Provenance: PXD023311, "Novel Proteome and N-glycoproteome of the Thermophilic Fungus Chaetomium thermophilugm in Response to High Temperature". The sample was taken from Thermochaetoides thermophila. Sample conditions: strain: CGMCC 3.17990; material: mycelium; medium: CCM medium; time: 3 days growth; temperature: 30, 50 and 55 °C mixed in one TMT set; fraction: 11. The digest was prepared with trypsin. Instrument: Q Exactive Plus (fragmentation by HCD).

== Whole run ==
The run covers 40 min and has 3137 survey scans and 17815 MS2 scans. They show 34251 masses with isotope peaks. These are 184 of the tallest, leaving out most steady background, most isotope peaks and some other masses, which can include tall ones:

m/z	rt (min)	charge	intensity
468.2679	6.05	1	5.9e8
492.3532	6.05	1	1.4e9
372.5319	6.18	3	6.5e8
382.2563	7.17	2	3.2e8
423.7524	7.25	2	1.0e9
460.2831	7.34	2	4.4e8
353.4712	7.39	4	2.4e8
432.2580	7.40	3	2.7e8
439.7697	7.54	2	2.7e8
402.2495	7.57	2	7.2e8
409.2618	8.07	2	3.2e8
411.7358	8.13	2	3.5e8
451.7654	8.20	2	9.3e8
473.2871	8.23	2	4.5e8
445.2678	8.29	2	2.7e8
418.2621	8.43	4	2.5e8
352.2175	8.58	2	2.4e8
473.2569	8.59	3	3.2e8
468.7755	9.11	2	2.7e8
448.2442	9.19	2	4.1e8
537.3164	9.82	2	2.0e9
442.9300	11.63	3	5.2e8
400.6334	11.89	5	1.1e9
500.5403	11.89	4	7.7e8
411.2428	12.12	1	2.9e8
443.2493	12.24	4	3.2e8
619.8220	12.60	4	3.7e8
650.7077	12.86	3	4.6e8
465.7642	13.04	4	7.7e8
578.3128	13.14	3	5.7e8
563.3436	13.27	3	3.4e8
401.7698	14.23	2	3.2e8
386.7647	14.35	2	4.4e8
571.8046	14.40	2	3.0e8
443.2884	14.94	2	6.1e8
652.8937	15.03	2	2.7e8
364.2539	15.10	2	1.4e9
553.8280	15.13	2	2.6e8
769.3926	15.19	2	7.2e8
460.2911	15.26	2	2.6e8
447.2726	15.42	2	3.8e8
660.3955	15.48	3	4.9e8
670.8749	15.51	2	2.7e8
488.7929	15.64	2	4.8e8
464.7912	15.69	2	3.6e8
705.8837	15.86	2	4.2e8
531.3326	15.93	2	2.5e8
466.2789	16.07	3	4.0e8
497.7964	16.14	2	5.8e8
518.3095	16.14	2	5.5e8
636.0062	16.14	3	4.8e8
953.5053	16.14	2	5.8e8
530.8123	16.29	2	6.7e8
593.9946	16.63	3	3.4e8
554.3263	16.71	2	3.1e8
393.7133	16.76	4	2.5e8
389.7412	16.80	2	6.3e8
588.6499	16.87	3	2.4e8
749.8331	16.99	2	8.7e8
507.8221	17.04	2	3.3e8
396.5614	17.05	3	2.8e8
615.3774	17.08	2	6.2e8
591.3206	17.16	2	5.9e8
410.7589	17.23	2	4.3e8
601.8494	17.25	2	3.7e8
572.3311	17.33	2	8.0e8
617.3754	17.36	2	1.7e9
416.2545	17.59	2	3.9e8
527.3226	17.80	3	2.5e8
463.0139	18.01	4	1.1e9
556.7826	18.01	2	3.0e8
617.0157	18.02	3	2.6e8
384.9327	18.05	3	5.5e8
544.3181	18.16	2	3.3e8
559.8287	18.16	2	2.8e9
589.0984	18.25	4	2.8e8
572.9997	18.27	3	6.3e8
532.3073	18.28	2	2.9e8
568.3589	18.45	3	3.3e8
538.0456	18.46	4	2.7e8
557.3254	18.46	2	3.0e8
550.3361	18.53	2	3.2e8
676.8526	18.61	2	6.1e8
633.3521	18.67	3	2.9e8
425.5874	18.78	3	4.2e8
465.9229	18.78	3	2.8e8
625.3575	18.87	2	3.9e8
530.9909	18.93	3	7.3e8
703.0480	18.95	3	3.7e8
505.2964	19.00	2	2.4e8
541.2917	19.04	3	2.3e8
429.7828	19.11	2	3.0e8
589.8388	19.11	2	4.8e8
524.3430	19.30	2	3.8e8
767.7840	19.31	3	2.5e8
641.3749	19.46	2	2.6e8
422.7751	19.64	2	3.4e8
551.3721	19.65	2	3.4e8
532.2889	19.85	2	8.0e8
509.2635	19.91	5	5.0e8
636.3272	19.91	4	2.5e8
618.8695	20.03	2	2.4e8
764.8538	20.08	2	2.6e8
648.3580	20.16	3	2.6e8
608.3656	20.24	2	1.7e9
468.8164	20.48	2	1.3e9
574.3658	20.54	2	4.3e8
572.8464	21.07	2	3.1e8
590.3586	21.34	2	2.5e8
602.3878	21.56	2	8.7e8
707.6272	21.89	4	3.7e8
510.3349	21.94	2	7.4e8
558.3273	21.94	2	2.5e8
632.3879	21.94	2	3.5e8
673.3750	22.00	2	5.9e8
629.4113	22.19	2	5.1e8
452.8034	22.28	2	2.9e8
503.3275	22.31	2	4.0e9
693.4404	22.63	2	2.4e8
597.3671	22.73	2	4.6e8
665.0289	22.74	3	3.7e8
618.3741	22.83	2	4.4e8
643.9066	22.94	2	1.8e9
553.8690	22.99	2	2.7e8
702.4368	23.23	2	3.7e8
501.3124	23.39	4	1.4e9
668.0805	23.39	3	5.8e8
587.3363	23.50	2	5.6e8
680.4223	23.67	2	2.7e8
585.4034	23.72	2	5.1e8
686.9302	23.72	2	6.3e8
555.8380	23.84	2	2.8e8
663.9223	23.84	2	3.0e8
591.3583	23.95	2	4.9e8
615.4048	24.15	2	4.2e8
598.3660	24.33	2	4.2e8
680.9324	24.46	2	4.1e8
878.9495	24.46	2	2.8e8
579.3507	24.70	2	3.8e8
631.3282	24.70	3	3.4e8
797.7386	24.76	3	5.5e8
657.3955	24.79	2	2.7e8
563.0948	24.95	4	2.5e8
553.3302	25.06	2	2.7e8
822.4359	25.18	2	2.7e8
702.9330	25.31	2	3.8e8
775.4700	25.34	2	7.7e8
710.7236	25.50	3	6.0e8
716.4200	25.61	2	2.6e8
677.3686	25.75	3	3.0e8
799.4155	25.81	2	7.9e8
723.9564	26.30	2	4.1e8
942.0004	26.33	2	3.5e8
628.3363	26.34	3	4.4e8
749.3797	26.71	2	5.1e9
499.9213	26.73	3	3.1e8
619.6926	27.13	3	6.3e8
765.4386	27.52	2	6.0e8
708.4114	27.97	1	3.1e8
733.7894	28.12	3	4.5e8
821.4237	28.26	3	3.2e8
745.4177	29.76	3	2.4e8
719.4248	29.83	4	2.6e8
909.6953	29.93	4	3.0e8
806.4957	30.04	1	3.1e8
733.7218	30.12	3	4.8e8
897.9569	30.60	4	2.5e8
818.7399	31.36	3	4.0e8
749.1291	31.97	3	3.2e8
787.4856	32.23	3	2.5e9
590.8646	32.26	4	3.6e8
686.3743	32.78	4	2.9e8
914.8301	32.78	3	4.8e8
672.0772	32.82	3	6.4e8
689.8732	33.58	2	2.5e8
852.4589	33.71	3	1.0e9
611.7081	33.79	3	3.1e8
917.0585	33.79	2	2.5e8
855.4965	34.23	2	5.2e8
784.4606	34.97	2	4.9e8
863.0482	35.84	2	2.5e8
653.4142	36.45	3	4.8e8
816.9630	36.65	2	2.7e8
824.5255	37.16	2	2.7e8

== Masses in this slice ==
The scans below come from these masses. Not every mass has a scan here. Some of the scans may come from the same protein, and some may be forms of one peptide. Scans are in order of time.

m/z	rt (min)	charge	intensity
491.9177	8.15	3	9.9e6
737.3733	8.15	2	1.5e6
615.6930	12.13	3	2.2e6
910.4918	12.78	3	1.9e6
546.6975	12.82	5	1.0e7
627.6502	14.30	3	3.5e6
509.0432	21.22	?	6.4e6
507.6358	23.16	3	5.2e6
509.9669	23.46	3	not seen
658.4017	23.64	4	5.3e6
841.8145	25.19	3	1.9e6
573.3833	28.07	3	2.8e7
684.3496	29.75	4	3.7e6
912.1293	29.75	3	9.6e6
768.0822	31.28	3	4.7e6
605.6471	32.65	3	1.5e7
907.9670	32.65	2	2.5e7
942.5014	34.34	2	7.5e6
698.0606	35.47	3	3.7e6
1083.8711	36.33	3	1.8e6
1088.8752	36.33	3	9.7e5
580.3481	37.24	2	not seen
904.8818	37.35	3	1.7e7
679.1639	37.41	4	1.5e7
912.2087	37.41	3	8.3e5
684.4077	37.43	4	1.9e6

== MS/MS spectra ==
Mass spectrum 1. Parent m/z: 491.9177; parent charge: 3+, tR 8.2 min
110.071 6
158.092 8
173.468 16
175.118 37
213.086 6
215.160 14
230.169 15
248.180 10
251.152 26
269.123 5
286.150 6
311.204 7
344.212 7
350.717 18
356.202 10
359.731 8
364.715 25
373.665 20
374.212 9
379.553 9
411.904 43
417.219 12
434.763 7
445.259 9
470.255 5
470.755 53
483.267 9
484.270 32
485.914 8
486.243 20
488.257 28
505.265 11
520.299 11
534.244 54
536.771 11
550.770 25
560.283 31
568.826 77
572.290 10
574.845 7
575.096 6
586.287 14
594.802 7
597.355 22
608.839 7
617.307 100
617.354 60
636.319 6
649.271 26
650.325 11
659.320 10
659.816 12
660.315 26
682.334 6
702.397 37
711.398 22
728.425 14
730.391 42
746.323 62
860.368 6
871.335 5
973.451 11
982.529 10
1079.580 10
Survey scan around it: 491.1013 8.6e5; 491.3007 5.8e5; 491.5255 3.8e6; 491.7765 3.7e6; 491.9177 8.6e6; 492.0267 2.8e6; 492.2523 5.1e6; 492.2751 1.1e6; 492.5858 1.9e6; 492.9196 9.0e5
Marked peaks:
* 175.118 = y1
* 374.212 = y3
* 534.244 = y4
* 649.271 = y5
* 746.323 = y6
* 373.665 = y6^2
* 860.368 = y7
* 973.451 = y8
* 251.152 = b2^2
* 728.425 = b4
* 364.715 = b4^2
* 470.755 = b6^2
* 550.770 = b7^2
* 586.287 = b8^2
* 158.092 = y1-NH3
* 286.150 = y2-NH3
* 484.270 = b2-NH3
* 597.355 = b3-NH3
* 711.398 = b4-NH3
* 356.202 = b4-NH3^2
* 485.914 = precursor-H2O^3
* 486.243 = precursor-NH3^3
* 213.086 = int. PD
* 230.169 = tag ion
Possible peptides:
1. (+229.16)-RDLNPDC(+57.02)AQR	99%
Probably co-isolated: (+229.16)-NTDGLPPK(+229.16)GHAAGNR/4 at m/z 491.53, with y4 417.219, b2 445.259, y5 488.257, b3 560.283, b4 617.307, y7 682.334, b5 730.391

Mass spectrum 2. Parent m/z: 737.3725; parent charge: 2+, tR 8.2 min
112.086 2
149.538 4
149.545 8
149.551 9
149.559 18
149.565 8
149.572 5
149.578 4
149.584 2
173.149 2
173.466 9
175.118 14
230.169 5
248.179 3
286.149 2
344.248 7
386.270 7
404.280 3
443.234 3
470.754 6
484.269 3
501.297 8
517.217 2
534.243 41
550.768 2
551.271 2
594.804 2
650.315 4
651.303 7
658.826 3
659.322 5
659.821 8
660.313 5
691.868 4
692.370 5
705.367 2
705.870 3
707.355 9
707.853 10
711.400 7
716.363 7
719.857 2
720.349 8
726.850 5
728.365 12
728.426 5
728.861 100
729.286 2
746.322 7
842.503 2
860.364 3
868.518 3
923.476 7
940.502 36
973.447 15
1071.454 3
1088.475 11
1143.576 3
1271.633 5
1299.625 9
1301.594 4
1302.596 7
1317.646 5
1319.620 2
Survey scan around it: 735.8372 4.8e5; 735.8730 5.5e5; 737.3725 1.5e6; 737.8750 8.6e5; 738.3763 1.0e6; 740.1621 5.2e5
Same neutral mass as scan 1, in a different charge state and at about the same time. The peaks in common include scan 1's b4, b6^2, b7^2, y1, y4, y6, y7 and y8.
Marked peaks:
* 175.118 = y1
* 534.243 = y4
* 746.322 = y6
* 860.364 = y7
* 973.447 = y8
* 1088.475 = y9
* 386.270 = b1
* 501.297 = b2
* 728.426 = b4
* 940.502 = b6
* 470.754 = b6^2
* 550.768 = b7^2
* 1299.625 = b9
* 650.315 = b9^2
* 286.149 = y2-NH3
* 517.217 = y4-NH3
* 1071.454 = y9-NH3
* 484.269 = b2-NH3
* 711.400 = b4-NH3
* 923.476 = b6-NH3
* 1271.633 = a9
* 728.365 = precursor-H2O^2
* 728.861 = precursor-NH3^2
* 112.086 = imm R-NH3
* 230.169 = tag ion
* 551.271 = b7^2+i
Possible peptides:
1. (+229.16)-RDLNPDC(+57.02)AQR	99%

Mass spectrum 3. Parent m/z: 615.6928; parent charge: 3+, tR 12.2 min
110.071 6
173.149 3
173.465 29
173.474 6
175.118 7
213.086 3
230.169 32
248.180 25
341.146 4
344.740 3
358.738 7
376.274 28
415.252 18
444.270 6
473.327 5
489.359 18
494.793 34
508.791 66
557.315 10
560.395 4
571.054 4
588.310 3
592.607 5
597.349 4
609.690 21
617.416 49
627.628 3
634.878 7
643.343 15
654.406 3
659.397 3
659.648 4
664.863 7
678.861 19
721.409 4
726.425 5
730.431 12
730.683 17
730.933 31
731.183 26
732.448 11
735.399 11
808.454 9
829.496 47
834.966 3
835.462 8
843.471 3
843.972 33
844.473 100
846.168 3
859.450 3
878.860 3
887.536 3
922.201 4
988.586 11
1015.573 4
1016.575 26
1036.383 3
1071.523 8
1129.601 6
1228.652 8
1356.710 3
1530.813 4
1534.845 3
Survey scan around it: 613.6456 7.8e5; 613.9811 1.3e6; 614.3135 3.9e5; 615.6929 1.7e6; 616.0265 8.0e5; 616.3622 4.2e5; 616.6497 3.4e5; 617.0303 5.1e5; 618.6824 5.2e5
Marked peaks:
* 376.274 = y1
* 489.359 = y2
* 560.395 = y3
* 617.416 = y4
* 887.536 = y7
* 988.586 = y8
* 494.793 = y8^2
* 1129.601 = b8
* 1228.652 = b9
* 1356.710 = b11
* 609.690 = precursor-H2O^3
* 230.169 = tag ion
Possible peptides:
1. (+229.16)-WAQ(+0.98)QITGNVGALK(+229.16)	45%
2. (+229.16)-WAQQ(+0.98)ITGNVGALK(+229.16)	45%
3. (+229.16)-WAQQITGN(+0.98)VGALK(+229.16)	5%

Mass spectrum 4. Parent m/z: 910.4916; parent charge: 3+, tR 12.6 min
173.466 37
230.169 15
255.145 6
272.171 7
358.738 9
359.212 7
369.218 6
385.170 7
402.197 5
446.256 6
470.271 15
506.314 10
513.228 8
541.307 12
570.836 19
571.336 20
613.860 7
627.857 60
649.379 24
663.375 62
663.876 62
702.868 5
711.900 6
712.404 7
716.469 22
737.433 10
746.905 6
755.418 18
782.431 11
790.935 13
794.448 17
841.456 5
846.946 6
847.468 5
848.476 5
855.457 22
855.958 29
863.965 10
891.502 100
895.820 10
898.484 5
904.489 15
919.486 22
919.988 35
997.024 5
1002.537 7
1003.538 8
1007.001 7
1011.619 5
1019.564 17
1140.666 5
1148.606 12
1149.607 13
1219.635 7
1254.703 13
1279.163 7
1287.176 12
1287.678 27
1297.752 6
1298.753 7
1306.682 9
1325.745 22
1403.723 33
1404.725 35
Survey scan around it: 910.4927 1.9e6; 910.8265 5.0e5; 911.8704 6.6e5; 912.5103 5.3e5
Marked peaks:
* 272.171 = y2
* 470.271 = y4
* 541.307 = y5
* 737.433 = y7
* 369.218 = y7^2
* 794.448 = y8
* 891.502 = y9
* 446.256 = y9^2
* 1019.564 = y10
* 1148.606 = y11
* 1219.635 = y12
* 1306.682 = y13
* 1403.723 = y14
* 1007.001 = y20^2
* 359.212 = b1
* 716.469 = b2
* 358.738 = b2^2
* 1011.619 = b5
* 506.314 = b5^2
* 1140.666 = b6
* 570.836 = b6^2
* 1254.703 = b7
* 627.857 = b7^2
* 1325.745 = b8
* 663.375 = b8^2
* 711.900 = b9^2
* 755.418 = b10^2
* 790.935 = b11^2
* 855.457 = b12^2
* 919.486 = b13^2
* 255.145 = y2-NH3
* 1002.537 = y10-NH3
* 746.905 = b10-NH3^2
* 846.946 = b12-NH3^2
* 1297.752 = a8
* 904.489 = precursor-NH3^3
* 385.170 = int. PSAE
* 513.228 = int. PTENA
* 230.169 = tag ion
* 571.336 = b6^2+i
* 663.876 = b8^2+i
* 712.404 = b9^2+i
* 855.958 = b12^2+i
* 919.988 = b13^2+i
* 1003.538 = y10-NH3+i
* 1149.607 = y11+i
* 1298.753 = a8+i
* 1404.725 = y14+i
Possible peptides:
1. (+229.16)-EK(+229.16)PPTENAPSAEQPGPVAPTPR via the M+1 peak	99%

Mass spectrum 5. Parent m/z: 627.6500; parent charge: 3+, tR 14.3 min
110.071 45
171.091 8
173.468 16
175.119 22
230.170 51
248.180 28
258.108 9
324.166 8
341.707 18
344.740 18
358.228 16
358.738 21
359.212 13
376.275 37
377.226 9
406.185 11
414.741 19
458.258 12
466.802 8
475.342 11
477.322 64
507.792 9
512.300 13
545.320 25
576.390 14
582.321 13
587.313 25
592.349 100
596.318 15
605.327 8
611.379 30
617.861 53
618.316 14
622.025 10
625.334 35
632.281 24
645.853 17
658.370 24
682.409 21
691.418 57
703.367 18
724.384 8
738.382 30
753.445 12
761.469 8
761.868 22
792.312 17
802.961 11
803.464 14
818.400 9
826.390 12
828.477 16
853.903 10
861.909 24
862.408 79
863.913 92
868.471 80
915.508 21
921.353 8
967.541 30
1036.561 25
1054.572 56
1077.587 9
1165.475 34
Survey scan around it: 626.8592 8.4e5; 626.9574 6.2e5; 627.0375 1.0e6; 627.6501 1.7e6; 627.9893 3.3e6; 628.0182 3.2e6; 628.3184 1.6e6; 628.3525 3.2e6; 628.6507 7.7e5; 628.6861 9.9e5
Marked peaks:
* 175.119 = y1
* 406.185 = y3
* 632.281 = y5
* 792.312 = y6
* 921.353 = y7
* 1165.475 = y9
* 761.868 = y10^2
* 359.212 = b1
* 358.738 = b2^2
* 545.320 = b5^2
* 625.334 = b6^2
* 738.382 = b8^2
* 818.400 = b9^2
* 230.170 = tag ion
Possible peptides:
1. (+229.16)-EK(+229.16)PFEC(+57.02)PEC(+57.02)AR	99%

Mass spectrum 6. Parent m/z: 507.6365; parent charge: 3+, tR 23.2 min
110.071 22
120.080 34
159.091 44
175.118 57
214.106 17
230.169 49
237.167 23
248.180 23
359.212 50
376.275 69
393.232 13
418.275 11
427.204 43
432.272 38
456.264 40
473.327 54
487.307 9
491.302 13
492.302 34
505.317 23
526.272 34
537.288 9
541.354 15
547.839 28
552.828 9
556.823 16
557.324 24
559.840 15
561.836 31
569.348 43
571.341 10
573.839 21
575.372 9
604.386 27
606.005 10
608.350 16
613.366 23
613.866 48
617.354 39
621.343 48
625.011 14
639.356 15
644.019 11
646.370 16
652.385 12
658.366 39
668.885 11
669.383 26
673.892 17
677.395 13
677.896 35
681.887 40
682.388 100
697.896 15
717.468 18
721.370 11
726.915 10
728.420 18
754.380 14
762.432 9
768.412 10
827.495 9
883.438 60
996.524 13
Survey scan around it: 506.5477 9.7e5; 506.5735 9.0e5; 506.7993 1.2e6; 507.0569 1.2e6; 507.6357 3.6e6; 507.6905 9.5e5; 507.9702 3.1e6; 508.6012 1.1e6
Marked peaks:
* 175.118 = y1
* 658.366 = y5
* 432.272 = b3^2
* 573.839 = b5^2
* 617.354 = b6^2
* 673.892 = b7^2
* 717.468 = b2-NH3
* 608.350 = b6-H2O^2
* 120.080 = imm F
* 159.091 = imm W
* 230.169 = tag ion
Possible peptides:
1. (+229.16)-FK(+229.16)EPWSLR	90%

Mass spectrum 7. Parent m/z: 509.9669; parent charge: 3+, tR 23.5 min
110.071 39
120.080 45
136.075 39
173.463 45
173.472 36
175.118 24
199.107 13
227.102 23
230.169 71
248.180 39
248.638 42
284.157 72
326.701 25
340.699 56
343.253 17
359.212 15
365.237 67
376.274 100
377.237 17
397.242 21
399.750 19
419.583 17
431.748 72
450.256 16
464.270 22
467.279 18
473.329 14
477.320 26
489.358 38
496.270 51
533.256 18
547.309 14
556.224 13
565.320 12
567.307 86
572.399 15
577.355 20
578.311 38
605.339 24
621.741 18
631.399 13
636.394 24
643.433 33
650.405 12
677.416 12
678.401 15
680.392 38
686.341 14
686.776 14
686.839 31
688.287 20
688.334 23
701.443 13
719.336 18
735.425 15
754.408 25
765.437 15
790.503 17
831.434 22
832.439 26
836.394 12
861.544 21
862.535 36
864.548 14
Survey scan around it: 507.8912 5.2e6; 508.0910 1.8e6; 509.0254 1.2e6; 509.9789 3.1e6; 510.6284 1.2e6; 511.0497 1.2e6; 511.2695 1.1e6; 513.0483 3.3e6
Marked peaks: no ion series assigned
Possible peptides: not identified

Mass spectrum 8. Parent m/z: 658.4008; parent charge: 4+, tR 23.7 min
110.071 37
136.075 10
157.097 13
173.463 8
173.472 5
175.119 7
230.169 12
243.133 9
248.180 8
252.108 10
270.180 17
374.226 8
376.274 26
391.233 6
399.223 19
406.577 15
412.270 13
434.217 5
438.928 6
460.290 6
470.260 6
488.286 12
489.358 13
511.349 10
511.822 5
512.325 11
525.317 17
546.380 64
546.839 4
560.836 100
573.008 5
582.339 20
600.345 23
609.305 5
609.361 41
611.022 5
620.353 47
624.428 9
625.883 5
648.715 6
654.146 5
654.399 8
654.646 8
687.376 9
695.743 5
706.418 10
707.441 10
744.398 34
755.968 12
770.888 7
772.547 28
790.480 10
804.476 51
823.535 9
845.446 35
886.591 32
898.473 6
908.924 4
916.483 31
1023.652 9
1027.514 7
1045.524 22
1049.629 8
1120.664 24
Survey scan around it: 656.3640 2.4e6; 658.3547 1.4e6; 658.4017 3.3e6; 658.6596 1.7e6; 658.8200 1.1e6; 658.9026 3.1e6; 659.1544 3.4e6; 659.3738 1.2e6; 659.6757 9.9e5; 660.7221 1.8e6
Marked peaks:
* 376.274 = y1
* 489.358 = y2
* 546.380 = y3
* 772.547 = y5
* 886.591 = y6
* 1023.652 = y7
* 512.325 = y7^2
* 707.441 = y11^2
* 755.968 = y12^2
* 823.535 = b5
* 412.270 = b5^2
* 1049.629 = b7
* 525.317 = b7^2
* 1120.664 = b8
* 560.836 = b8^2
* 609.361 = b9^2
* 706.418 = b11^2
* 804.476 = b13^2
* 582.339 = b14^3
* 620.353 = b15^3
* 695.743 = b17^3
* 654.146 = precursor-NH3^4
* 252.108 = int. HN
* 391.233 = int. PPPV
* 488.286 = int. PPPPV
* 110.071 = imm H
* 230.169 = tag ion
* 654.399 = precursor-NH3^4+i
* 654.646 = precursor-NH3^4+2i
Possible peptides:
1. (+229.16)-RPLVQPEAPPPPVHNLLGLK(+229.16)	99%

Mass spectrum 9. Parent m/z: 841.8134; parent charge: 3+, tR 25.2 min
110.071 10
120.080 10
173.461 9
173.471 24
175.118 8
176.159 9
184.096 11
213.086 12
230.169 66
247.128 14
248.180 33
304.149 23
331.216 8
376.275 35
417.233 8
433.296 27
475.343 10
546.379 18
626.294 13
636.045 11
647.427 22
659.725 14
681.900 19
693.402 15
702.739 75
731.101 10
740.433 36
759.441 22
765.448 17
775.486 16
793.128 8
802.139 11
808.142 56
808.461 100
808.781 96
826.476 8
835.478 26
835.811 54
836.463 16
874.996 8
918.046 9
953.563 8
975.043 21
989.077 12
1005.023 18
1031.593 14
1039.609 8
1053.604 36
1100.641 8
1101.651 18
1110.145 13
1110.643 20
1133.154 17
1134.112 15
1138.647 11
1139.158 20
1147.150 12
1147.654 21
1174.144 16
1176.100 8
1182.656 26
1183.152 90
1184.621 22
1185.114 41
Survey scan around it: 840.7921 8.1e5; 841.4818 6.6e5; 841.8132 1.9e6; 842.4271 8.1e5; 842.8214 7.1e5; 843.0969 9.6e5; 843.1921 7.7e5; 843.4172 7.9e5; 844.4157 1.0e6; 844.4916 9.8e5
Marked peaks: no ion series assigned
Possible peptides: no confident match

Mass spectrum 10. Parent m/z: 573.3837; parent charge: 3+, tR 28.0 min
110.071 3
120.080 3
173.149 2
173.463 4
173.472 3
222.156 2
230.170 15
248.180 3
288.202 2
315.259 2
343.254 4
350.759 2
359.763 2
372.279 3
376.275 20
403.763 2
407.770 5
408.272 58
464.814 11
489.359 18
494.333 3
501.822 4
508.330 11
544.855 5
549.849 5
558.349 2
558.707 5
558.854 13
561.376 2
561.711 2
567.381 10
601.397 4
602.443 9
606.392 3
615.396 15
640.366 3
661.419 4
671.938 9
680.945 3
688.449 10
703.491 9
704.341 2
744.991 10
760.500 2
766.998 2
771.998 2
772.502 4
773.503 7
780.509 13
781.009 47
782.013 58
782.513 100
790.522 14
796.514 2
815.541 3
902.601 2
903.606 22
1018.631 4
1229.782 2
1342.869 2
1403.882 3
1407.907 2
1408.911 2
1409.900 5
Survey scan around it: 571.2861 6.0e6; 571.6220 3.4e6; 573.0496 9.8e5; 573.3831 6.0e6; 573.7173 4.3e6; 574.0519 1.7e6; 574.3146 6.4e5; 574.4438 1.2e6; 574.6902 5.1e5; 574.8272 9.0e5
Marked peaks:
* 376.275 = y1
* 489.359 = y2
* 602.443 = y3
* 703.491 = y4
* 790.522 = y5
* 903.606 = y6
* 1018.631 = y7
* 688.449 = y8^2
* 343.254 = b1
* 350.759 = b2^2
* 815.541 = b3
* 408.272 = b3^2
* 464.814 = b4^2
* 508.330 = b5^2
* 558.854 = b6^2
* 1229.782 = b7
* 615.396 = b7^2
* 1342.869 = b8
* 671.938 = b8^2
* 773.503 = y5-NH3
* 549.849 = b6-H2O^2
* 606.392 = b7-H2O^2
* 315.259 = a1
* 567.381 = precursor-H2O^3
* 230.170 = tag ion
Possible peptides:
1. (+229.16)-IK(+229.16)DLSTLLK(+229.16)	99%

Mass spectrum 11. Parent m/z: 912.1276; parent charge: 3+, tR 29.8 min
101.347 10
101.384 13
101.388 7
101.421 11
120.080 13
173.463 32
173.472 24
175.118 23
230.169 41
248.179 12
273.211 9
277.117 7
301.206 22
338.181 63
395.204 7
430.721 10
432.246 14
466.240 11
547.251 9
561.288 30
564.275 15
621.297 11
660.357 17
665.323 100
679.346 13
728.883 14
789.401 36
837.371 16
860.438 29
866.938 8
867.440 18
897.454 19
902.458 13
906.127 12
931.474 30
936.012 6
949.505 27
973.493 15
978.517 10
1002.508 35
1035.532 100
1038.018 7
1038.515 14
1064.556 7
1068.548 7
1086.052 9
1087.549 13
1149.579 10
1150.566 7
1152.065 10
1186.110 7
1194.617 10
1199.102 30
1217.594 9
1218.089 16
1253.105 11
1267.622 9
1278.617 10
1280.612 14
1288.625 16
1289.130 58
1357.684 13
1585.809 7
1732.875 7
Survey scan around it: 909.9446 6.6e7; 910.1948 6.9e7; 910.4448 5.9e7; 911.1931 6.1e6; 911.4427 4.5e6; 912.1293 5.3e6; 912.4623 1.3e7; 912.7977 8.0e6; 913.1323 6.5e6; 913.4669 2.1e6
Marked peaks:
* 175.118 = y1
* 338.181 = y2
* 564.275 = y4
* 665.323 = y5
* 837.371 = y7
* 1194.617 = y8
* 1357.684 = y9
* 679.346 = y9^2
* 728.883 = y10^2
* 1585.809 = y11
* 1732.875 = y12
* 866.938 = y12^2
* 902.458 = y13^2
* 973.493 = y15^2
* 1038.018 = y16^2
* 1087.549 = y17^2
* 1152.065 = y18^2
* 1217.594 = y19^2
* 301.206 = b1
* 432.246 = b2
* 561.288 = b3
* 660.357 = b4
* 789.401 = b5
* 860.438 = b6
* 931.474 = b7
* 1002.508 = b8
* 1149.579 = b9
* 1278.617 = b10
* 949.505 = b13^2
* 1035.532 = b15^2
* 1086.052 = b16^2
* 1199.102 = b18^2
* 547.251 = y4-NH3
* 273.211 = a1
* 906.127 = precursor-H2O^3
* 277.117 = int. FE
* 120.080 = imm F
* 230.169 = tag ion
* 1038.515 = y16^2+i
* 1218.089 = y19^2+i
Possible peptides:
1. (+229.16)-AMEVEAAAFEVYK(+229.16)GDTPEYR	99%

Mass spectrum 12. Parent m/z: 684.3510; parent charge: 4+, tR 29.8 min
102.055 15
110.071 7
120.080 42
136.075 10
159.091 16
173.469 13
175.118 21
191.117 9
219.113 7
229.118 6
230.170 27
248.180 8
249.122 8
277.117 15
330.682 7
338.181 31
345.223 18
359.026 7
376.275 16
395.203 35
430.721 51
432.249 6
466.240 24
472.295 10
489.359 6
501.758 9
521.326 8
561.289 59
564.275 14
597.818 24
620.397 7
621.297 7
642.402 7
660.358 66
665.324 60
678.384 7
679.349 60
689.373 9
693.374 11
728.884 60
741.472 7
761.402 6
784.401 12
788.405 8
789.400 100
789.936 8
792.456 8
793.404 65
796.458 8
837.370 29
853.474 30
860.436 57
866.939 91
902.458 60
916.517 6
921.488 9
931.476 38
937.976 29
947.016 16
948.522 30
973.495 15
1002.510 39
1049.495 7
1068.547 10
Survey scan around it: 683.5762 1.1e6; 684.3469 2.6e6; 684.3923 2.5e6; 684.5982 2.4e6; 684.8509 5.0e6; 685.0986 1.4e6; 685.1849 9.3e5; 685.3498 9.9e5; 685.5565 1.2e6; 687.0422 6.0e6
Same neutral mass as scan 11, at another charge and at about the same time. The peaks in common include that scan's y4, y5, y7, y9^2, y10^2, y12^2, y13^2 and y15^2.
Marked peaks:
* 175.118 = y1
* 338.181 = y2
* 564.275 = y4
* 665.324 = y5
* 837.370 = y7
* 597.818 = y8^2
* 679.349 = y9^2
* 728.884 = y10^2
* 793.404 = y11^2
* 866.939 = y12^2
* 902.458 = y13^2
* 937.976 = y14^2
* 973.495 = y15^2
* 432.249 = b2
* 561.289 = b3
* 660.358 = b4
* 789.400 = b5
* 860.436 = b6
* 931.476 = b7
* 1002.510 = b8
* 784.401 = y11-H2O^2
* 761.402 = a5
* 191.117 = int. AF-CO
* 219.113 = int. AF
* 229.118 = int. EV
* 249.122 = int. FE-CO
* 277.117 = int. FE
* 521.326 = int. YK(+229.16)
* 620.397 = int. VYK(+229.16)
* 693.374 = int. YK(+229.16)GD
* 102.055 = imm E
* 120.080 = imm F
* 136.075 = imm Y
* 230.170 = tag ion
Possible peptides:
1. (+229.16)-AMEVEAAAFEVYK(+229.16)GDTPEYR	99%

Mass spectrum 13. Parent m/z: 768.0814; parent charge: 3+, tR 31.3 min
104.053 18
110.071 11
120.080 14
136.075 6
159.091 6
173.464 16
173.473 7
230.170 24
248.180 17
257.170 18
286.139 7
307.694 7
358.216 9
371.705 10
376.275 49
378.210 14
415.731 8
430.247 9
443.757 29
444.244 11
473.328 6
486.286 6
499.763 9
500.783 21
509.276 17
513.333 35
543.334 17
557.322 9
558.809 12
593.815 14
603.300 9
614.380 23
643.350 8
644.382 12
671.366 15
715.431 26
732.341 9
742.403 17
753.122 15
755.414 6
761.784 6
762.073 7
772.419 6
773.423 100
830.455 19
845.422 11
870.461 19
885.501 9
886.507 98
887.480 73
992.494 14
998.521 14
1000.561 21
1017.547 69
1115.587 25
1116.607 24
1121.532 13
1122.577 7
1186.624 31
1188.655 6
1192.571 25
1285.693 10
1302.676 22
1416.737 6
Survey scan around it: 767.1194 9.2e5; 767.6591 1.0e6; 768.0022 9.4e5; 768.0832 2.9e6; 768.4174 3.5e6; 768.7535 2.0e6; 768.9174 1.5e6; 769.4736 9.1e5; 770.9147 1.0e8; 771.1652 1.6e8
Marked peaks:
* 376.275 = y1
* 513.333 = y2
* 257.170 = y2^2
* 614.380 = y3
* 307.694 = y3^2
* 715.431 = y4
* 358.216 = y4^2
* 830.455 = y5
* 415.731 = y5^2
* 887.480 = y6
* 444.244 = y6^2
* 1000.561 = y7
* 500.783 = y7^2
* 1115.587 = y8
* 1186.624 = y9
* 593.815 = y9^2
* 1285.693 = y10
* 643.350 = y10^2
* 1416.737 = y11
* 430.247 = b2
* 543.334 = b3
* 644.382 = b4
* 773.423 = b5
* 886.507 = b6
* 1017.547 = b7
* 1116.607 = b8
* 1302.676 = b10
* 755.414 = b5-H2O
* 762.073 = precursor-H2O^3
* 286.139 = int. VAD
* 104.053 = imm M
* 110.071 = imm H
* 230.170 = tag ion
Possible peptides:
1. (+229.16)-EAITEIMVADLGDTTHK(+229.16)	99%
Probably co-isolated: (+229.16)-QQANAQQIAEFLESHGFR/3 at m/z 768.39, with b2 486.286, b3 557.322, y5 603.300, b4 671.366, y6 732.341, b5 742.403, y7 845.422, b6 870.461, y8 992.494, b7 998.521, y9 1121.532, y10 1192.571

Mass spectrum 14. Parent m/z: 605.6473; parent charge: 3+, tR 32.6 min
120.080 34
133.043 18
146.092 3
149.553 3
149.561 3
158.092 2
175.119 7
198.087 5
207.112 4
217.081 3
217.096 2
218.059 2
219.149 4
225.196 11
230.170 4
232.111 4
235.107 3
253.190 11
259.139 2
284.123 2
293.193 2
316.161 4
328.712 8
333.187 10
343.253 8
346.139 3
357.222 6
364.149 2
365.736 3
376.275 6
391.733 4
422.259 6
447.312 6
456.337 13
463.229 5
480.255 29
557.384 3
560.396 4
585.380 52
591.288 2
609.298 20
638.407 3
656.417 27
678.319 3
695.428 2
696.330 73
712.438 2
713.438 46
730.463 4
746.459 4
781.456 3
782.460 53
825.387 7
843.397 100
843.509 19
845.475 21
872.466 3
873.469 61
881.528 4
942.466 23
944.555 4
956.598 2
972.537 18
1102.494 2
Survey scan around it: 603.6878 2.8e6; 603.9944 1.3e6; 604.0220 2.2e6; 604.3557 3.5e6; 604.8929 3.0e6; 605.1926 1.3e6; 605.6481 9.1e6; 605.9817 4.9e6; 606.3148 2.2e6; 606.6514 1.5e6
Marked peaks:
* 175.119 = y1
* 333.187 = y3
* 480.255 = y4
* 609.298 = y5
* 696.330 = y6
* 843.397 = y7
* 942.466 = y8
* 1102.494 = y9
* 343.253 = b1
* 456.337 = b2
* 585.380 = b3
* 656.417 = b4
* 713.438 = b5
* 873.469 = b6
* 972.537 = b7
* 158.092 = y1-NH3
* 259.139 = y2-NH3
* 316.161 = y3-NH3
* 463.229 = y4-NH3
* 591.288 = y5-H2O
* 678.319 = y6-H2O
* 825.387 = y7-H2O
* 638.407 = b4-H2O
* 695.428 = b5-H2O
* 557.384 = a3
* 845.475 = a6
* 207.112 = int. FS-CO
* 217.081 = int. SE
* 217.096 = int. FS-H2O
* 218.059 = int. GC(+57.02)
* 235.107 = int. FS
* 346.139 = int. FSE-H2O
* 364.149 = int. FSE
* 120.080 = imm F
* 133.043 = imm C(cam)
* 230.170 = tag ion
Possible peptides:
1. (+229.16)-LLEAGC(+57.02)VFSEFGTR	99%

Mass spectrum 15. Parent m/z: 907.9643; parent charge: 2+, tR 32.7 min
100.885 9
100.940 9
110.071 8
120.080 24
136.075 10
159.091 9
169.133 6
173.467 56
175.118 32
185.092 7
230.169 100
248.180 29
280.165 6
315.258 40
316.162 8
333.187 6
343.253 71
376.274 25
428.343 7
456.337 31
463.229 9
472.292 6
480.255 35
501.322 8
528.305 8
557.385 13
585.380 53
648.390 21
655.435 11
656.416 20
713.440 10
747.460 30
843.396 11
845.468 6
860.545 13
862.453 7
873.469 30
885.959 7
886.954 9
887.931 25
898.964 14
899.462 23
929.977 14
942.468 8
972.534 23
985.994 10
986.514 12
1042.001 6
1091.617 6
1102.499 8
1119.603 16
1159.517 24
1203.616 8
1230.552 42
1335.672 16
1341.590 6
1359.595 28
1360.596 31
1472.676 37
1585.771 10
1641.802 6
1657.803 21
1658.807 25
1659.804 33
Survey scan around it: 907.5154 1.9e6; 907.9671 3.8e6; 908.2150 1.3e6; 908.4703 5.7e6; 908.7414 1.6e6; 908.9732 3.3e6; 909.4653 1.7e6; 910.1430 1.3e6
The same neutral mass as scan 14, in a different charge state and at about the same time. Recurring here: that scan's b6, b7, y1, y3, y4, y7, y8 and y9.
Marked peaks:
* 175.118 = y1
* 333.187 = y3
* 480.255 = y4
* 843.396 = y7
* 942.468 = y8
* 1102.499 = y9
* 1159.517 = y10
* 1230.552 = y11
* 1359.595 = y12
* 1472.676 = y13
* 343.253 = b1
* 456.337 = b2
* 585.380 = b3
* 656.416 = b4
* 713.440 = b5
* 873.469 = b6
* 972.534 = b7
* 1119.603 = b8
* 1335.672 = b10
* 316.162 = y3-NH3
* 463.229 = y4-NH3
* 1341.590 = y12-H2O
* 315.258 = a1
* 428.343 = a2
* 557.385 = a3
* 845.468 = a6
* 898.964 = precursor-H2O^2
* 120.080 = imm F
* 230.169 = tag ion
* 899.462 = precursor-H2O^2+i
* 1360.596 = y12+i
Possible peptides:
1. (+229.16)-LLEAGC(+57.02)VFSEFGTR	99%

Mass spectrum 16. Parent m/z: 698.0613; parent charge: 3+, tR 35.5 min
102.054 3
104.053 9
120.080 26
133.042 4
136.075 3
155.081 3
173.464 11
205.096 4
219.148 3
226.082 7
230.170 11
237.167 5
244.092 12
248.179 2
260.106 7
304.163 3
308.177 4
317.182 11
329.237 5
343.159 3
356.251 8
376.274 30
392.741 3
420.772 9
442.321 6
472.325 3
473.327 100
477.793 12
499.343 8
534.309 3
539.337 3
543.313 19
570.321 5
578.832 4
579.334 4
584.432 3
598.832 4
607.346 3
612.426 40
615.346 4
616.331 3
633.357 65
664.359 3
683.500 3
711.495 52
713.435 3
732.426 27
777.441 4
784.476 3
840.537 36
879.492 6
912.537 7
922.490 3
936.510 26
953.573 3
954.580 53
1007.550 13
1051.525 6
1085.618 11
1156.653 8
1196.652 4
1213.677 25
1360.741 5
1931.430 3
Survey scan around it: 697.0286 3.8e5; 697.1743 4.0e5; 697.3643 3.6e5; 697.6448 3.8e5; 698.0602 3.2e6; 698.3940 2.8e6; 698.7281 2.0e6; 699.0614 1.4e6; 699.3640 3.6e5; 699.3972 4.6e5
Marked peaks:
* 376.274 = y1
* 473.327 = y2
* 237.167 = y2^2
* 633.357 = y3
* 317.182 = y3^2
* 732.426 = y4
* 879.492 = y5
* 936.510 = y6
* 1007.550 = y7
* 329.237 = b1
* 442.321 = b2
* 499.343 = b3
* 612.426 = b4
* 711.495 = b5
* 840.537 = b6
* 954.580 = b7
* 1085.618 = b8
* 1156.653 = b9
* 1213.677 = b10
* 1360.741 = b11
* 615.346 = y3-H2O
* 616.331 = y3-NH3
* 1196.652 = b10-NH3
* 584.432 = a4
* 683.500 = a5
* 205.096 = int. GF
* 226.082 = int. EN-H2O
* 244.092 = int. EN
* 260.106 = int. VC(+57.02)
* 304.163 = int. GFV
* 343.159 = int. VEN
* 102.054 = imm E
* 104.053 = imm M
* 120.080 = imm F
* 133.042 = imm C(cam)
* 230.170 = tag ion
Possible peptides:
1. (+229.16)-VLGLVENMAGFVC(+57.02)PK(+229.16)	99%

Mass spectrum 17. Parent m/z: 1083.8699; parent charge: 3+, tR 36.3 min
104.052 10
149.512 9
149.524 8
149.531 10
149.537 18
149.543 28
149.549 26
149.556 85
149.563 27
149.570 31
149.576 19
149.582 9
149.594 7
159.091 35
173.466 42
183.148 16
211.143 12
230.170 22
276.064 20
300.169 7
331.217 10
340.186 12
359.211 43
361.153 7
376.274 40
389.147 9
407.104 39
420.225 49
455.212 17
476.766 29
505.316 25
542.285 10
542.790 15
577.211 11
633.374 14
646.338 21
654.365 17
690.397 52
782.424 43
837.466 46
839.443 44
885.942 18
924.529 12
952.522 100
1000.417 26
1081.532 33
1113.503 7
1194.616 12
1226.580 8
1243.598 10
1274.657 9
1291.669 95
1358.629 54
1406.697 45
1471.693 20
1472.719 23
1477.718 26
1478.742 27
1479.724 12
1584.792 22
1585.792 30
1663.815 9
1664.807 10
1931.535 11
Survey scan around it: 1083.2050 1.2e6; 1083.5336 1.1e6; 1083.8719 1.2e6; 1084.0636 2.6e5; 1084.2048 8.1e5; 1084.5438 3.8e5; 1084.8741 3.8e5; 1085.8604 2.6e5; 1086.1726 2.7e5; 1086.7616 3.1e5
Marked peaks:
* 376.274 = y1
* 505.316 = y2
* 633.374 = y3
* 690.397 = y4
* 837.466 = y5
* 1081.532 = y7
* 1194.616 = y8
* 1291.669 = y9
* 646.338 = y9^2
* 1406.697 = y10
* 1663.815 = y12
* 359.211 = b1
* 654.365 = b4
* 782.424 = b5
* 839.443 = b6
* 952.522 = b7
* 1243.598 = b9
* 1358.629 = b10
* 1584.792 = b12
* 1226.580 = b9-NH3
* 331.217 = a1
* 924.529 = a7
* 183.148 = int. PL-CO
* 211.143 = int. PL
* 276.064 = int. C(+57.02)D
* 300.169 = int. LW
* 340.186 = int. PLE
* 389.147 = int. C(+57.02)DI
* 407.104 = int. MC(+57.02)D
* 455.212 = int. DPLE
* 104.052 = imm M
* 159.091 = imm W
* 230.170 = tag ion
* 1585.792 = b12+i
* 1664.807 = y12+i
Possible peptides:
1. (+229.16)-EPPTQGLMC(+57.02)DILWADPLEDFGQEK(+229.16) via the M+2 peak	99%

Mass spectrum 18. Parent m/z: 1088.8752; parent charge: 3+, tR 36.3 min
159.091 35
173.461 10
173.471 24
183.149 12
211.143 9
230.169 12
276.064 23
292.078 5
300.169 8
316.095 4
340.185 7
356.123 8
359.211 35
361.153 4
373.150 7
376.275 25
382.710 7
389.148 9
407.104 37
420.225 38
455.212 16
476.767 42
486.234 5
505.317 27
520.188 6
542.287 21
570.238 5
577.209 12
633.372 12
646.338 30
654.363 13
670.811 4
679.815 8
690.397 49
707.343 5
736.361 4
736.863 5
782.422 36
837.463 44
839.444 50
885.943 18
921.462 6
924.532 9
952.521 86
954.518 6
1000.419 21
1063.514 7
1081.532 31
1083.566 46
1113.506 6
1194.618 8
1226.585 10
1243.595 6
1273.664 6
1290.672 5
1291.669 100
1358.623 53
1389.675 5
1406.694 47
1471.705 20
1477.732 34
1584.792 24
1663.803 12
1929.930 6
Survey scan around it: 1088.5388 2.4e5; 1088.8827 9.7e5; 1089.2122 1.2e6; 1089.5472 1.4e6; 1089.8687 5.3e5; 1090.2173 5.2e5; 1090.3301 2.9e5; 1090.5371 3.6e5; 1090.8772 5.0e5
Marked peaks:
* 376.275 = y1
* 505.317 = y2
* 633.372 = y3
* 690.397 = y4
* 837.463 = y5
* 1081.532 = y7
* 1194.618 = y8
* 1291.669 = y9
* 646.338 = y9^2
* 1406.694 = y10
* 1477.732 = y11
* 359.211 = b1
* 654.363 = b4
* 782.422 = b5
* 839.444 = b6
* 952.521 = b7
* 1083.566 = b8
* 1243.595 = b9
* 1358.623 = b10
* 1471.705 = b11
* 1584.792 = b12
* 1063.514 = y7-H2O
* 1273.664 = y9-H2O
* 1389.675 = y10-NH3
* 924.532 = a7
* 183.149 = int. PL-CO
* 211.143 = int. PL
* 276.064 = int. C(+57.02)D
* 292.078 = int. MC(+57.02)
* 340.185 = int. PLE
* 389.148 = int. C(+57.02)DI
* 407.104 = int. MC(+57.02)D
* 455.212 = int. DPLE
* 520.188 = int. LMC(+57.02)D
* 159.091 = imm W
* 230.169 = tag ion
Possible peptides:
1. (+229.16)-EPPTQGLMC(+57.02)DILW(+15.99)ADPLEDFGQEK(+229.16) via the M+1 peak	99%

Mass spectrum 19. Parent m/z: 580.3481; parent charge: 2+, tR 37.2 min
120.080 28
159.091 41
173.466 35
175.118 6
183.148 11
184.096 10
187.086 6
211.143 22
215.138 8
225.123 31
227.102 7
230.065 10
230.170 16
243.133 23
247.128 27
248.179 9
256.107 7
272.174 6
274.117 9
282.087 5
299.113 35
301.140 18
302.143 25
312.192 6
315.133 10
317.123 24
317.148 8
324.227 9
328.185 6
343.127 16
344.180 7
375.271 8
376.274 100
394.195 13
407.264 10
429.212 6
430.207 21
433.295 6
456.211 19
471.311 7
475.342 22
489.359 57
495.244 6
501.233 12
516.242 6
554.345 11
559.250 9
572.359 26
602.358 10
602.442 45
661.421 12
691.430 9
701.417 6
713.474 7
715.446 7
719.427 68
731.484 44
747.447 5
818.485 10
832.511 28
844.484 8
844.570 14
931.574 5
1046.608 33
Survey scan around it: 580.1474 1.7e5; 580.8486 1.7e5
Marked peaks:
* 376.274 = y1
* 489.359 = y2
* 602.442 = y3
* 731.484 = y4
* 844.570 = y5
* 429.212 = b3
* 713.474 = y4-H2O
* 159.091 = imm W
* 230.170 = tag ion
Possible peptides:
1. (+42.01)-SWLELLK(+229.16)	85%

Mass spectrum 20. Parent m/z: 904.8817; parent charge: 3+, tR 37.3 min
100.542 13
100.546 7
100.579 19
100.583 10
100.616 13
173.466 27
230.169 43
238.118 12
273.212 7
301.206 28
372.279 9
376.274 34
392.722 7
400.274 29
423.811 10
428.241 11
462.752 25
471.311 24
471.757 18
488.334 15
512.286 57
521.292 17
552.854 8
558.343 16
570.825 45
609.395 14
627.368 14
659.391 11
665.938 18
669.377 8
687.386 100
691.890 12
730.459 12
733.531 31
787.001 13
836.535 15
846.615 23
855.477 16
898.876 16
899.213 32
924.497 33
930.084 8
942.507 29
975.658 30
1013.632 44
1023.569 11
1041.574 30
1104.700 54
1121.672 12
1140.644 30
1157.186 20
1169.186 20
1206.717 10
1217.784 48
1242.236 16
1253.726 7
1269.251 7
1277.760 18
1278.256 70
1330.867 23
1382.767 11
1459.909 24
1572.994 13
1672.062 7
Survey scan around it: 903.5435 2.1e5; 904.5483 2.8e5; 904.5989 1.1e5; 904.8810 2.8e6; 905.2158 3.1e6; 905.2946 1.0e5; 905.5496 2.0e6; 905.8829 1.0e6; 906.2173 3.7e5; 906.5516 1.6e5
Marked peaks:
* 376.274 = y1
* 733.531 = y2
* 846.615 = y3
* 423.811 = y3^2
* 975.658 = y4
* 488.334 = y4^2
* 1104.700 = y5
* 552.854 = y5^2
* 1217.784 = y6
* 609.395 = y6^2
* 1330.867 = y7
* 665.938 = y7^2
* 1459.909 = y8
* 730.459 = y8^2
* 1572.994 = y9
* 787.001 = y9^2
* 1672.062 = y10
* 836.535 = y10^2
* 1013.632 = y14^2
* 1121.672 = y16^2
* 1157.186 = y17^2
* 1206.717 = y18^2
* 301.206 = b1
* 400.274 = b2
* 471.311 = b3
* 558.343 = b4
* 687.386 = b5
* 855.477 = b7
* 942.507 = b8
* 1041.574 = b9
* 1140.644 = b10
* 1253.726 = b11
* 1382.767 = b12
* 1169.186 = b18^2
* 669.377 = b5-H2O
* 924.497 = b8-H2O
* 1023.569 = b9-H2O
* 273.212 = a1
* 372.279 = a2
* 659.391 = a5
* 898.876 = precursor-H2O^3
* 899.213 = precursor-NH3^3
* 230.169 = tag ion
Possible peptides:
1. (+229.16)-AVASEPASVVIEILEELK(+229.16)K(+229.16)	99%

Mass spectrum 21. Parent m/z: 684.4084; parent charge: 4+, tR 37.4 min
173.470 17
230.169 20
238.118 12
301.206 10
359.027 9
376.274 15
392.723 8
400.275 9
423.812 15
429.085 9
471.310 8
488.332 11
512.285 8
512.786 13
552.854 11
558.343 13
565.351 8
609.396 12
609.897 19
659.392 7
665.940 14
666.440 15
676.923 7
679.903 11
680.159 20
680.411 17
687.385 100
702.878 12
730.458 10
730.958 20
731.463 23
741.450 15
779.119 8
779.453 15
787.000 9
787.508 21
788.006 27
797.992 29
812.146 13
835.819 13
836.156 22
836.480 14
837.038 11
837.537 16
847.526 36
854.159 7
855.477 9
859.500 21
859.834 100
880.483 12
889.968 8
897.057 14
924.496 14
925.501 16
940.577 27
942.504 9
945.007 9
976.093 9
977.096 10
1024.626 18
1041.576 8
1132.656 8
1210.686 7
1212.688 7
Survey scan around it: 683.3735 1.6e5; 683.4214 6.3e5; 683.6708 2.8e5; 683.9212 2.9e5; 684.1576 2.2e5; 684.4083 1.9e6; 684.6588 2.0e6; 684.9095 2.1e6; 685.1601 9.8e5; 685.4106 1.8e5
Compared with scan 20, the neutral mass is about 21.98 Da heavier. The peaks in common include that scan's b8, b9, y1, y3^2, y4^2, y5^2, y6^2 and y7^2. Moved by the same mass, divided by the ion's charge: scan 20's y8^2 to 741.450, y9^2 to 797.992, y10^2 to 847.526, y14^2 to 1024.626, y16^2 to 1132.656.
Marked peaks:
* 376.274 = y1
* 423.812 = y3^2
* 488.332 = y4^2
* 552.854 = y5^2
* 609.396 = y6^2
* 665.940 = y7^2
* 741.450 = y8^2
* 797.992 = y9^2
* 847.526 = y10^2
* 565.351 = y10^3
* 897.057 = y11^2
* 940.577 = y12^2
* 976.093 = y13^2
* 1024.626 = y14^2
* 1132.656 = y16^2
* 779.119 = y17^3
* 812.146 = y18^3
* 301.206 = b1
* 400.275 = b2
* 471.310 = b3
* 558.343 = b4
* 687.385 = b5
* 855.477 = b7
* 942.504 = b8
* 1041.576 = b9
* 924.496 = b8-H2O
* 659.392 = a5
* 679.903 = precursor-H2O^4
* 230.169 = tag ion
* 666.440 = y7^2+i
* 680.159 = precursor-H2O^4+i
* 680.411 = precursor-H2O^4+2i
* 779.453 = y17^3+i
Possible peptides:
1. (+229.16)-AVASEPASVVIEILEELK(+229.16)K(+229.16) with a sodium ion in place of a proton (+21.982 Da) (unlocalised)	90%

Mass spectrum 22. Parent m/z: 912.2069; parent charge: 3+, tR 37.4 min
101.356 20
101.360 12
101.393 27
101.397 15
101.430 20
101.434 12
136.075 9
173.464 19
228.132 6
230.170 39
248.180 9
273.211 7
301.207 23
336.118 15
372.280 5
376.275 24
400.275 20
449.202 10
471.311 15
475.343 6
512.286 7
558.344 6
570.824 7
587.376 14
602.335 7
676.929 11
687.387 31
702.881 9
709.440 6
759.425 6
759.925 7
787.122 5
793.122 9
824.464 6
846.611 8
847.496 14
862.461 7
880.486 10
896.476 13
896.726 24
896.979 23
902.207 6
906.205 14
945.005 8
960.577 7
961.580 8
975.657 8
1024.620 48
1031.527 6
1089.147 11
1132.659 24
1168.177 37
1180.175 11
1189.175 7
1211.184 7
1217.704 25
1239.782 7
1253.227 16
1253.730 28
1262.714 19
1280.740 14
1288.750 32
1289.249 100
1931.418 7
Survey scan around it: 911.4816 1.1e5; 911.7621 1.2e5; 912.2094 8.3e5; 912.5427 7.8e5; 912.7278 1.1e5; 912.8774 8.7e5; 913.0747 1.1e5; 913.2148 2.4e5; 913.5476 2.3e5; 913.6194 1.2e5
The same neutral mass and time as scan 21, whose b2, b3, b4, b5, y14^2 and y16^2 recur. So this is probably the same peptide, although on its own this scan gives no match.
Marked peaks: no ion series assigned
Possible peptides: unidentified

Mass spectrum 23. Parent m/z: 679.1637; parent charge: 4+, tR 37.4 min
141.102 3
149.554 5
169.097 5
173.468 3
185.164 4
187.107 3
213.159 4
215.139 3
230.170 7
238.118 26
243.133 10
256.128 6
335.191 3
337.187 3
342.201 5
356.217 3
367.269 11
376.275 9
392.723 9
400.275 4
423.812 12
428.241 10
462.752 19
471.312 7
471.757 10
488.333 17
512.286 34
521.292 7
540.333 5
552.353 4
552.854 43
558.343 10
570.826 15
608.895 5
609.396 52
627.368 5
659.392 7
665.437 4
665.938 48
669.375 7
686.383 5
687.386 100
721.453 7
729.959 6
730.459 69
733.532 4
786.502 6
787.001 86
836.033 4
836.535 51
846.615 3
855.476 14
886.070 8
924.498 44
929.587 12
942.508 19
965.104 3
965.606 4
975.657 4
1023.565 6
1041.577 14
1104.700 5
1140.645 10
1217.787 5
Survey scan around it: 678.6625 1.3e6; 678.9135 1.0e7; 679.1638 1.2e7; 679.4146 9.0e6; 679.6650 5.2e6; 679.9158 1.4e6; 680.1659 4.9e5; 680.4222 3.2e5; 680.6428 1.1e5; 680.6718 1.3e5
Marked peaks:
* 376.275 = y1
* 733.532 = y2
* 367.269 = y2^2
* 846.615 = y3
* 423.812 = y3^2
* 975.657 = y4
* 488.333 = y4^2
* 1104.700 = y5
* 552.854 = y5^2
* 1217.787 = y6
* 609.396 = y6^2
* 665.938 = y7^2
* 730.459 = y8^2
* 787.001 = y9^2
* 836.535 = y10^2
* 886.070 = y11^2
* 929.587 = y12^2
* 965.104 = y13^2
* 400.275 = b2
* 471.312 = b3
* 558.343 = b4
* 687.386 = b5
* 855.476 = b7
* 942.508 = b8
* 1041.577 = b9
* 1140.645 = b10
* 721.453 = y8-H2O^2
* 540.333 = b4-H2O
* 669.375 = b5-H2O
* 924.498 = b8-H2O
* 1023.565 = b9-H2O
* 659.392 = a5
* 141.102 = int. PA-CO
* 169.097 = int. PA
* 185.164 = int. VI-CO
* 187.107 = int. SV
* 213.159 = int. VI
* 215.139 = int. IE-CO
* 238.118 = int. PAS-H2O
* 243.133 = int. IE
* 256.128 = int. PAS
* 342.201 = int. VIE
* 356.217 = int. IEI
* 230.170 = tag ion
* 965.606 = y13^2+i
Possible peptides:
1. (+229.16)-AVASEPASVVIEILEELK(+229.16)K(+229.16) via the M+1 peak	99%

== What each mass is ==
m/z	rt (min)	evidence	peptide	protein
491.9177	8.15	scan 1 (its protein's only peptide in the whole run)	(+229.16)-RDLNPDC(+57.02)AQR	Tyrosinase copper-binding domain-containing protein (G0S2W4) (rests on one peptide)
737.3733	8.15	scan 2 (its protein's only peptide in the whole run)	(+229.16)-RDLNPDC(+57.02)AQR	Tyrosinase copper-binding domain-containing protein (G0S2W4) (rests on one peptide)
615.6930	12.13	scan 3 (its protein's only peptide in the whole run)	(+229.16)-WAQ(+0.98)QITGNVGALK(+229.16) (site uncertain)	Maintenance of telomere capping protein 1 (G0SI47) (rests on one peptide)
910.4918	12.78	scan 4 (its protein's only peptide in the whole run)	(+229.16)-EK(+229.16)PPTENAPSAEQPGPVAPTPR via the M+1 peak	Uncharacterized protein (G0S452) (rests on one peptide)
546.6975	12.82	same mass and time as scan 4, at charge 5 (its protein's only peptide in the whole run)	(+229.16)-EK(+229.16)PPTENAPSAEQPGPVAPTPR via the M+1 peak	Uncharacterized protein (G0S452) (rests on one peptide)
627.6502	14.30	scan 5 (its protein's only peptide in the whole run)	(+229.16)-EK(+229.16)PFEC(+57.02)PEC(+57.02)AR	Zinc finger domain-containing protein (G0SFQ6) (rests on one peptide)
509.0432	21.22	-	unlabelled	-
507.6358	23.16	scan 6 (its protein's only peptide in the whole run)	(+229.16)-FK(+229.16)EPWSLR	Acyltransferase-like protein (G0S4J1) (rests on one peptide)
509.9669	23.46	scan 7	unlabelled	-
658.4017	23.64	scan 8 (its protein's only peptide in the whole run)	(+229.16)-RPLVQPEAPPPPVHNLLGLK(+229.16)	Phosphatidylethanolamine N-methyltransferase (G0S5W0) (rests on one peptide)
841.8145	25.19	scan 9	unlabelled	-
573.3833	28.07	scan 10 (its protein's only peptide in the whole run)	(+229.16)-IK(+229.16)DLSTLLK(+229.16)	Uncharacterized protein (G0S7M3) (rests on one peptide)
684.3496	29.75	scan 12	(+229.16)-AMEVEAAAFEVYK(+229.16)GDTPEYR	Putative transcription elongation factor (G0SF55)
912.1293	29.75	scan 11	(+229.16)-AMEVEAAAFEVYK(+229.16)GDTPEYR	Putative transcription elongation factor (G0SF55)
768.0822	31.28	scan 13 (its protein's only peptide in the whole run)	(+229.16)-EAITEIMVADLGDTTHK(+229.16)	Protein CFT1 (G0SCW0) (rests on one peptide)
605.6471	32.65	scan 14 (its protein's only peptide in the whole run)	(+229.16)-LLEAGC(+57.02)VFSEFGTR	nicotinate phosphoribosyltransferase (G0SCT6) (rests on one peptide)
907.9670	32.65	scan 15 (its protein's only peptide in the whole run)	(+229.16)-LLEAGC(+57.02)VFSEFGTR	nicotinate phosphoribosyltransferase (G0SCT6) (rests on one peptide)
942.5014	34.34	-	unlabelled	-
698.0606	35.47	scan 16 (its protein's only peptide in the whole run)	(+229.16)-VLGLVENMAGFVC(+57.02)PK(+229.16)	NBP35 (rests on one peptide)
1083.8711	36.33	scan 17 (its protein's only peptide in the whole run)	(+229.16)-EPPTQGLMC(+57.02)DILWADPLEDFGQEK(+229.16) via the M+2 peak	Serine/threonine-protein phosphatase (G0SGT5) (rests on one peptide)
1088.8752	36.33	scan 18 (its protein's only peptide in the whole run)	(+229.16)-EPPTQGLMC(+57.02)DILW(+15.99)ADPLEDFGQEK(+229.16) via the M+1 peak	Serine/threonine-protein phosphatase (G0SGT5) (rests on one peptide)
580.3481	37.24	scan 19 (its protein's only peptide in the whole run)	(+42.01)-SWLELLK(+229.16)	Putative FAD binding protein (G0SCX2) (rests on one peptide)
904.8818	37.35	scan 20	(+229.16)-AVASEPASVVIEILEELK(+229.16)K(+229.16)	Putative transcription elongation factor (G0SF55)
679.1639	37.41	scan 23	(+229.16)-AVASEPASVVIEILEELK(+229.16)K(+229.16) via the M+1 peak	Putative transcription elongation factor (G0SF55)
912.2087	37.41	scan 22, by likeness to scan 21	(+229.16)-AVASEPASVVIEILEELK(+229.16)K(+229.16) with a sodium ion in place of a proton (+21.982 Da) (unlocalised)	Putative transcription elongation factor (G0SF55)
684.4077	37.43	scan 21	(+229.16)-AVASEPASVVIEILEELK(+229.16)K(+229.16) + a sodium ion in place of a proton (+21.982 Da) (site open)	Putative transcription elongation factor (G0SF55)

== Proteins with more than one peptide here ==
- Scans 11, 12, 20, 21 and 23: 2 peptides of Putative transcription elongation factor (CTHT_0060860, G0SF55, Chaetomium thermophilum). These scans cover residues 16-34 and 171-190 of its 303 residues.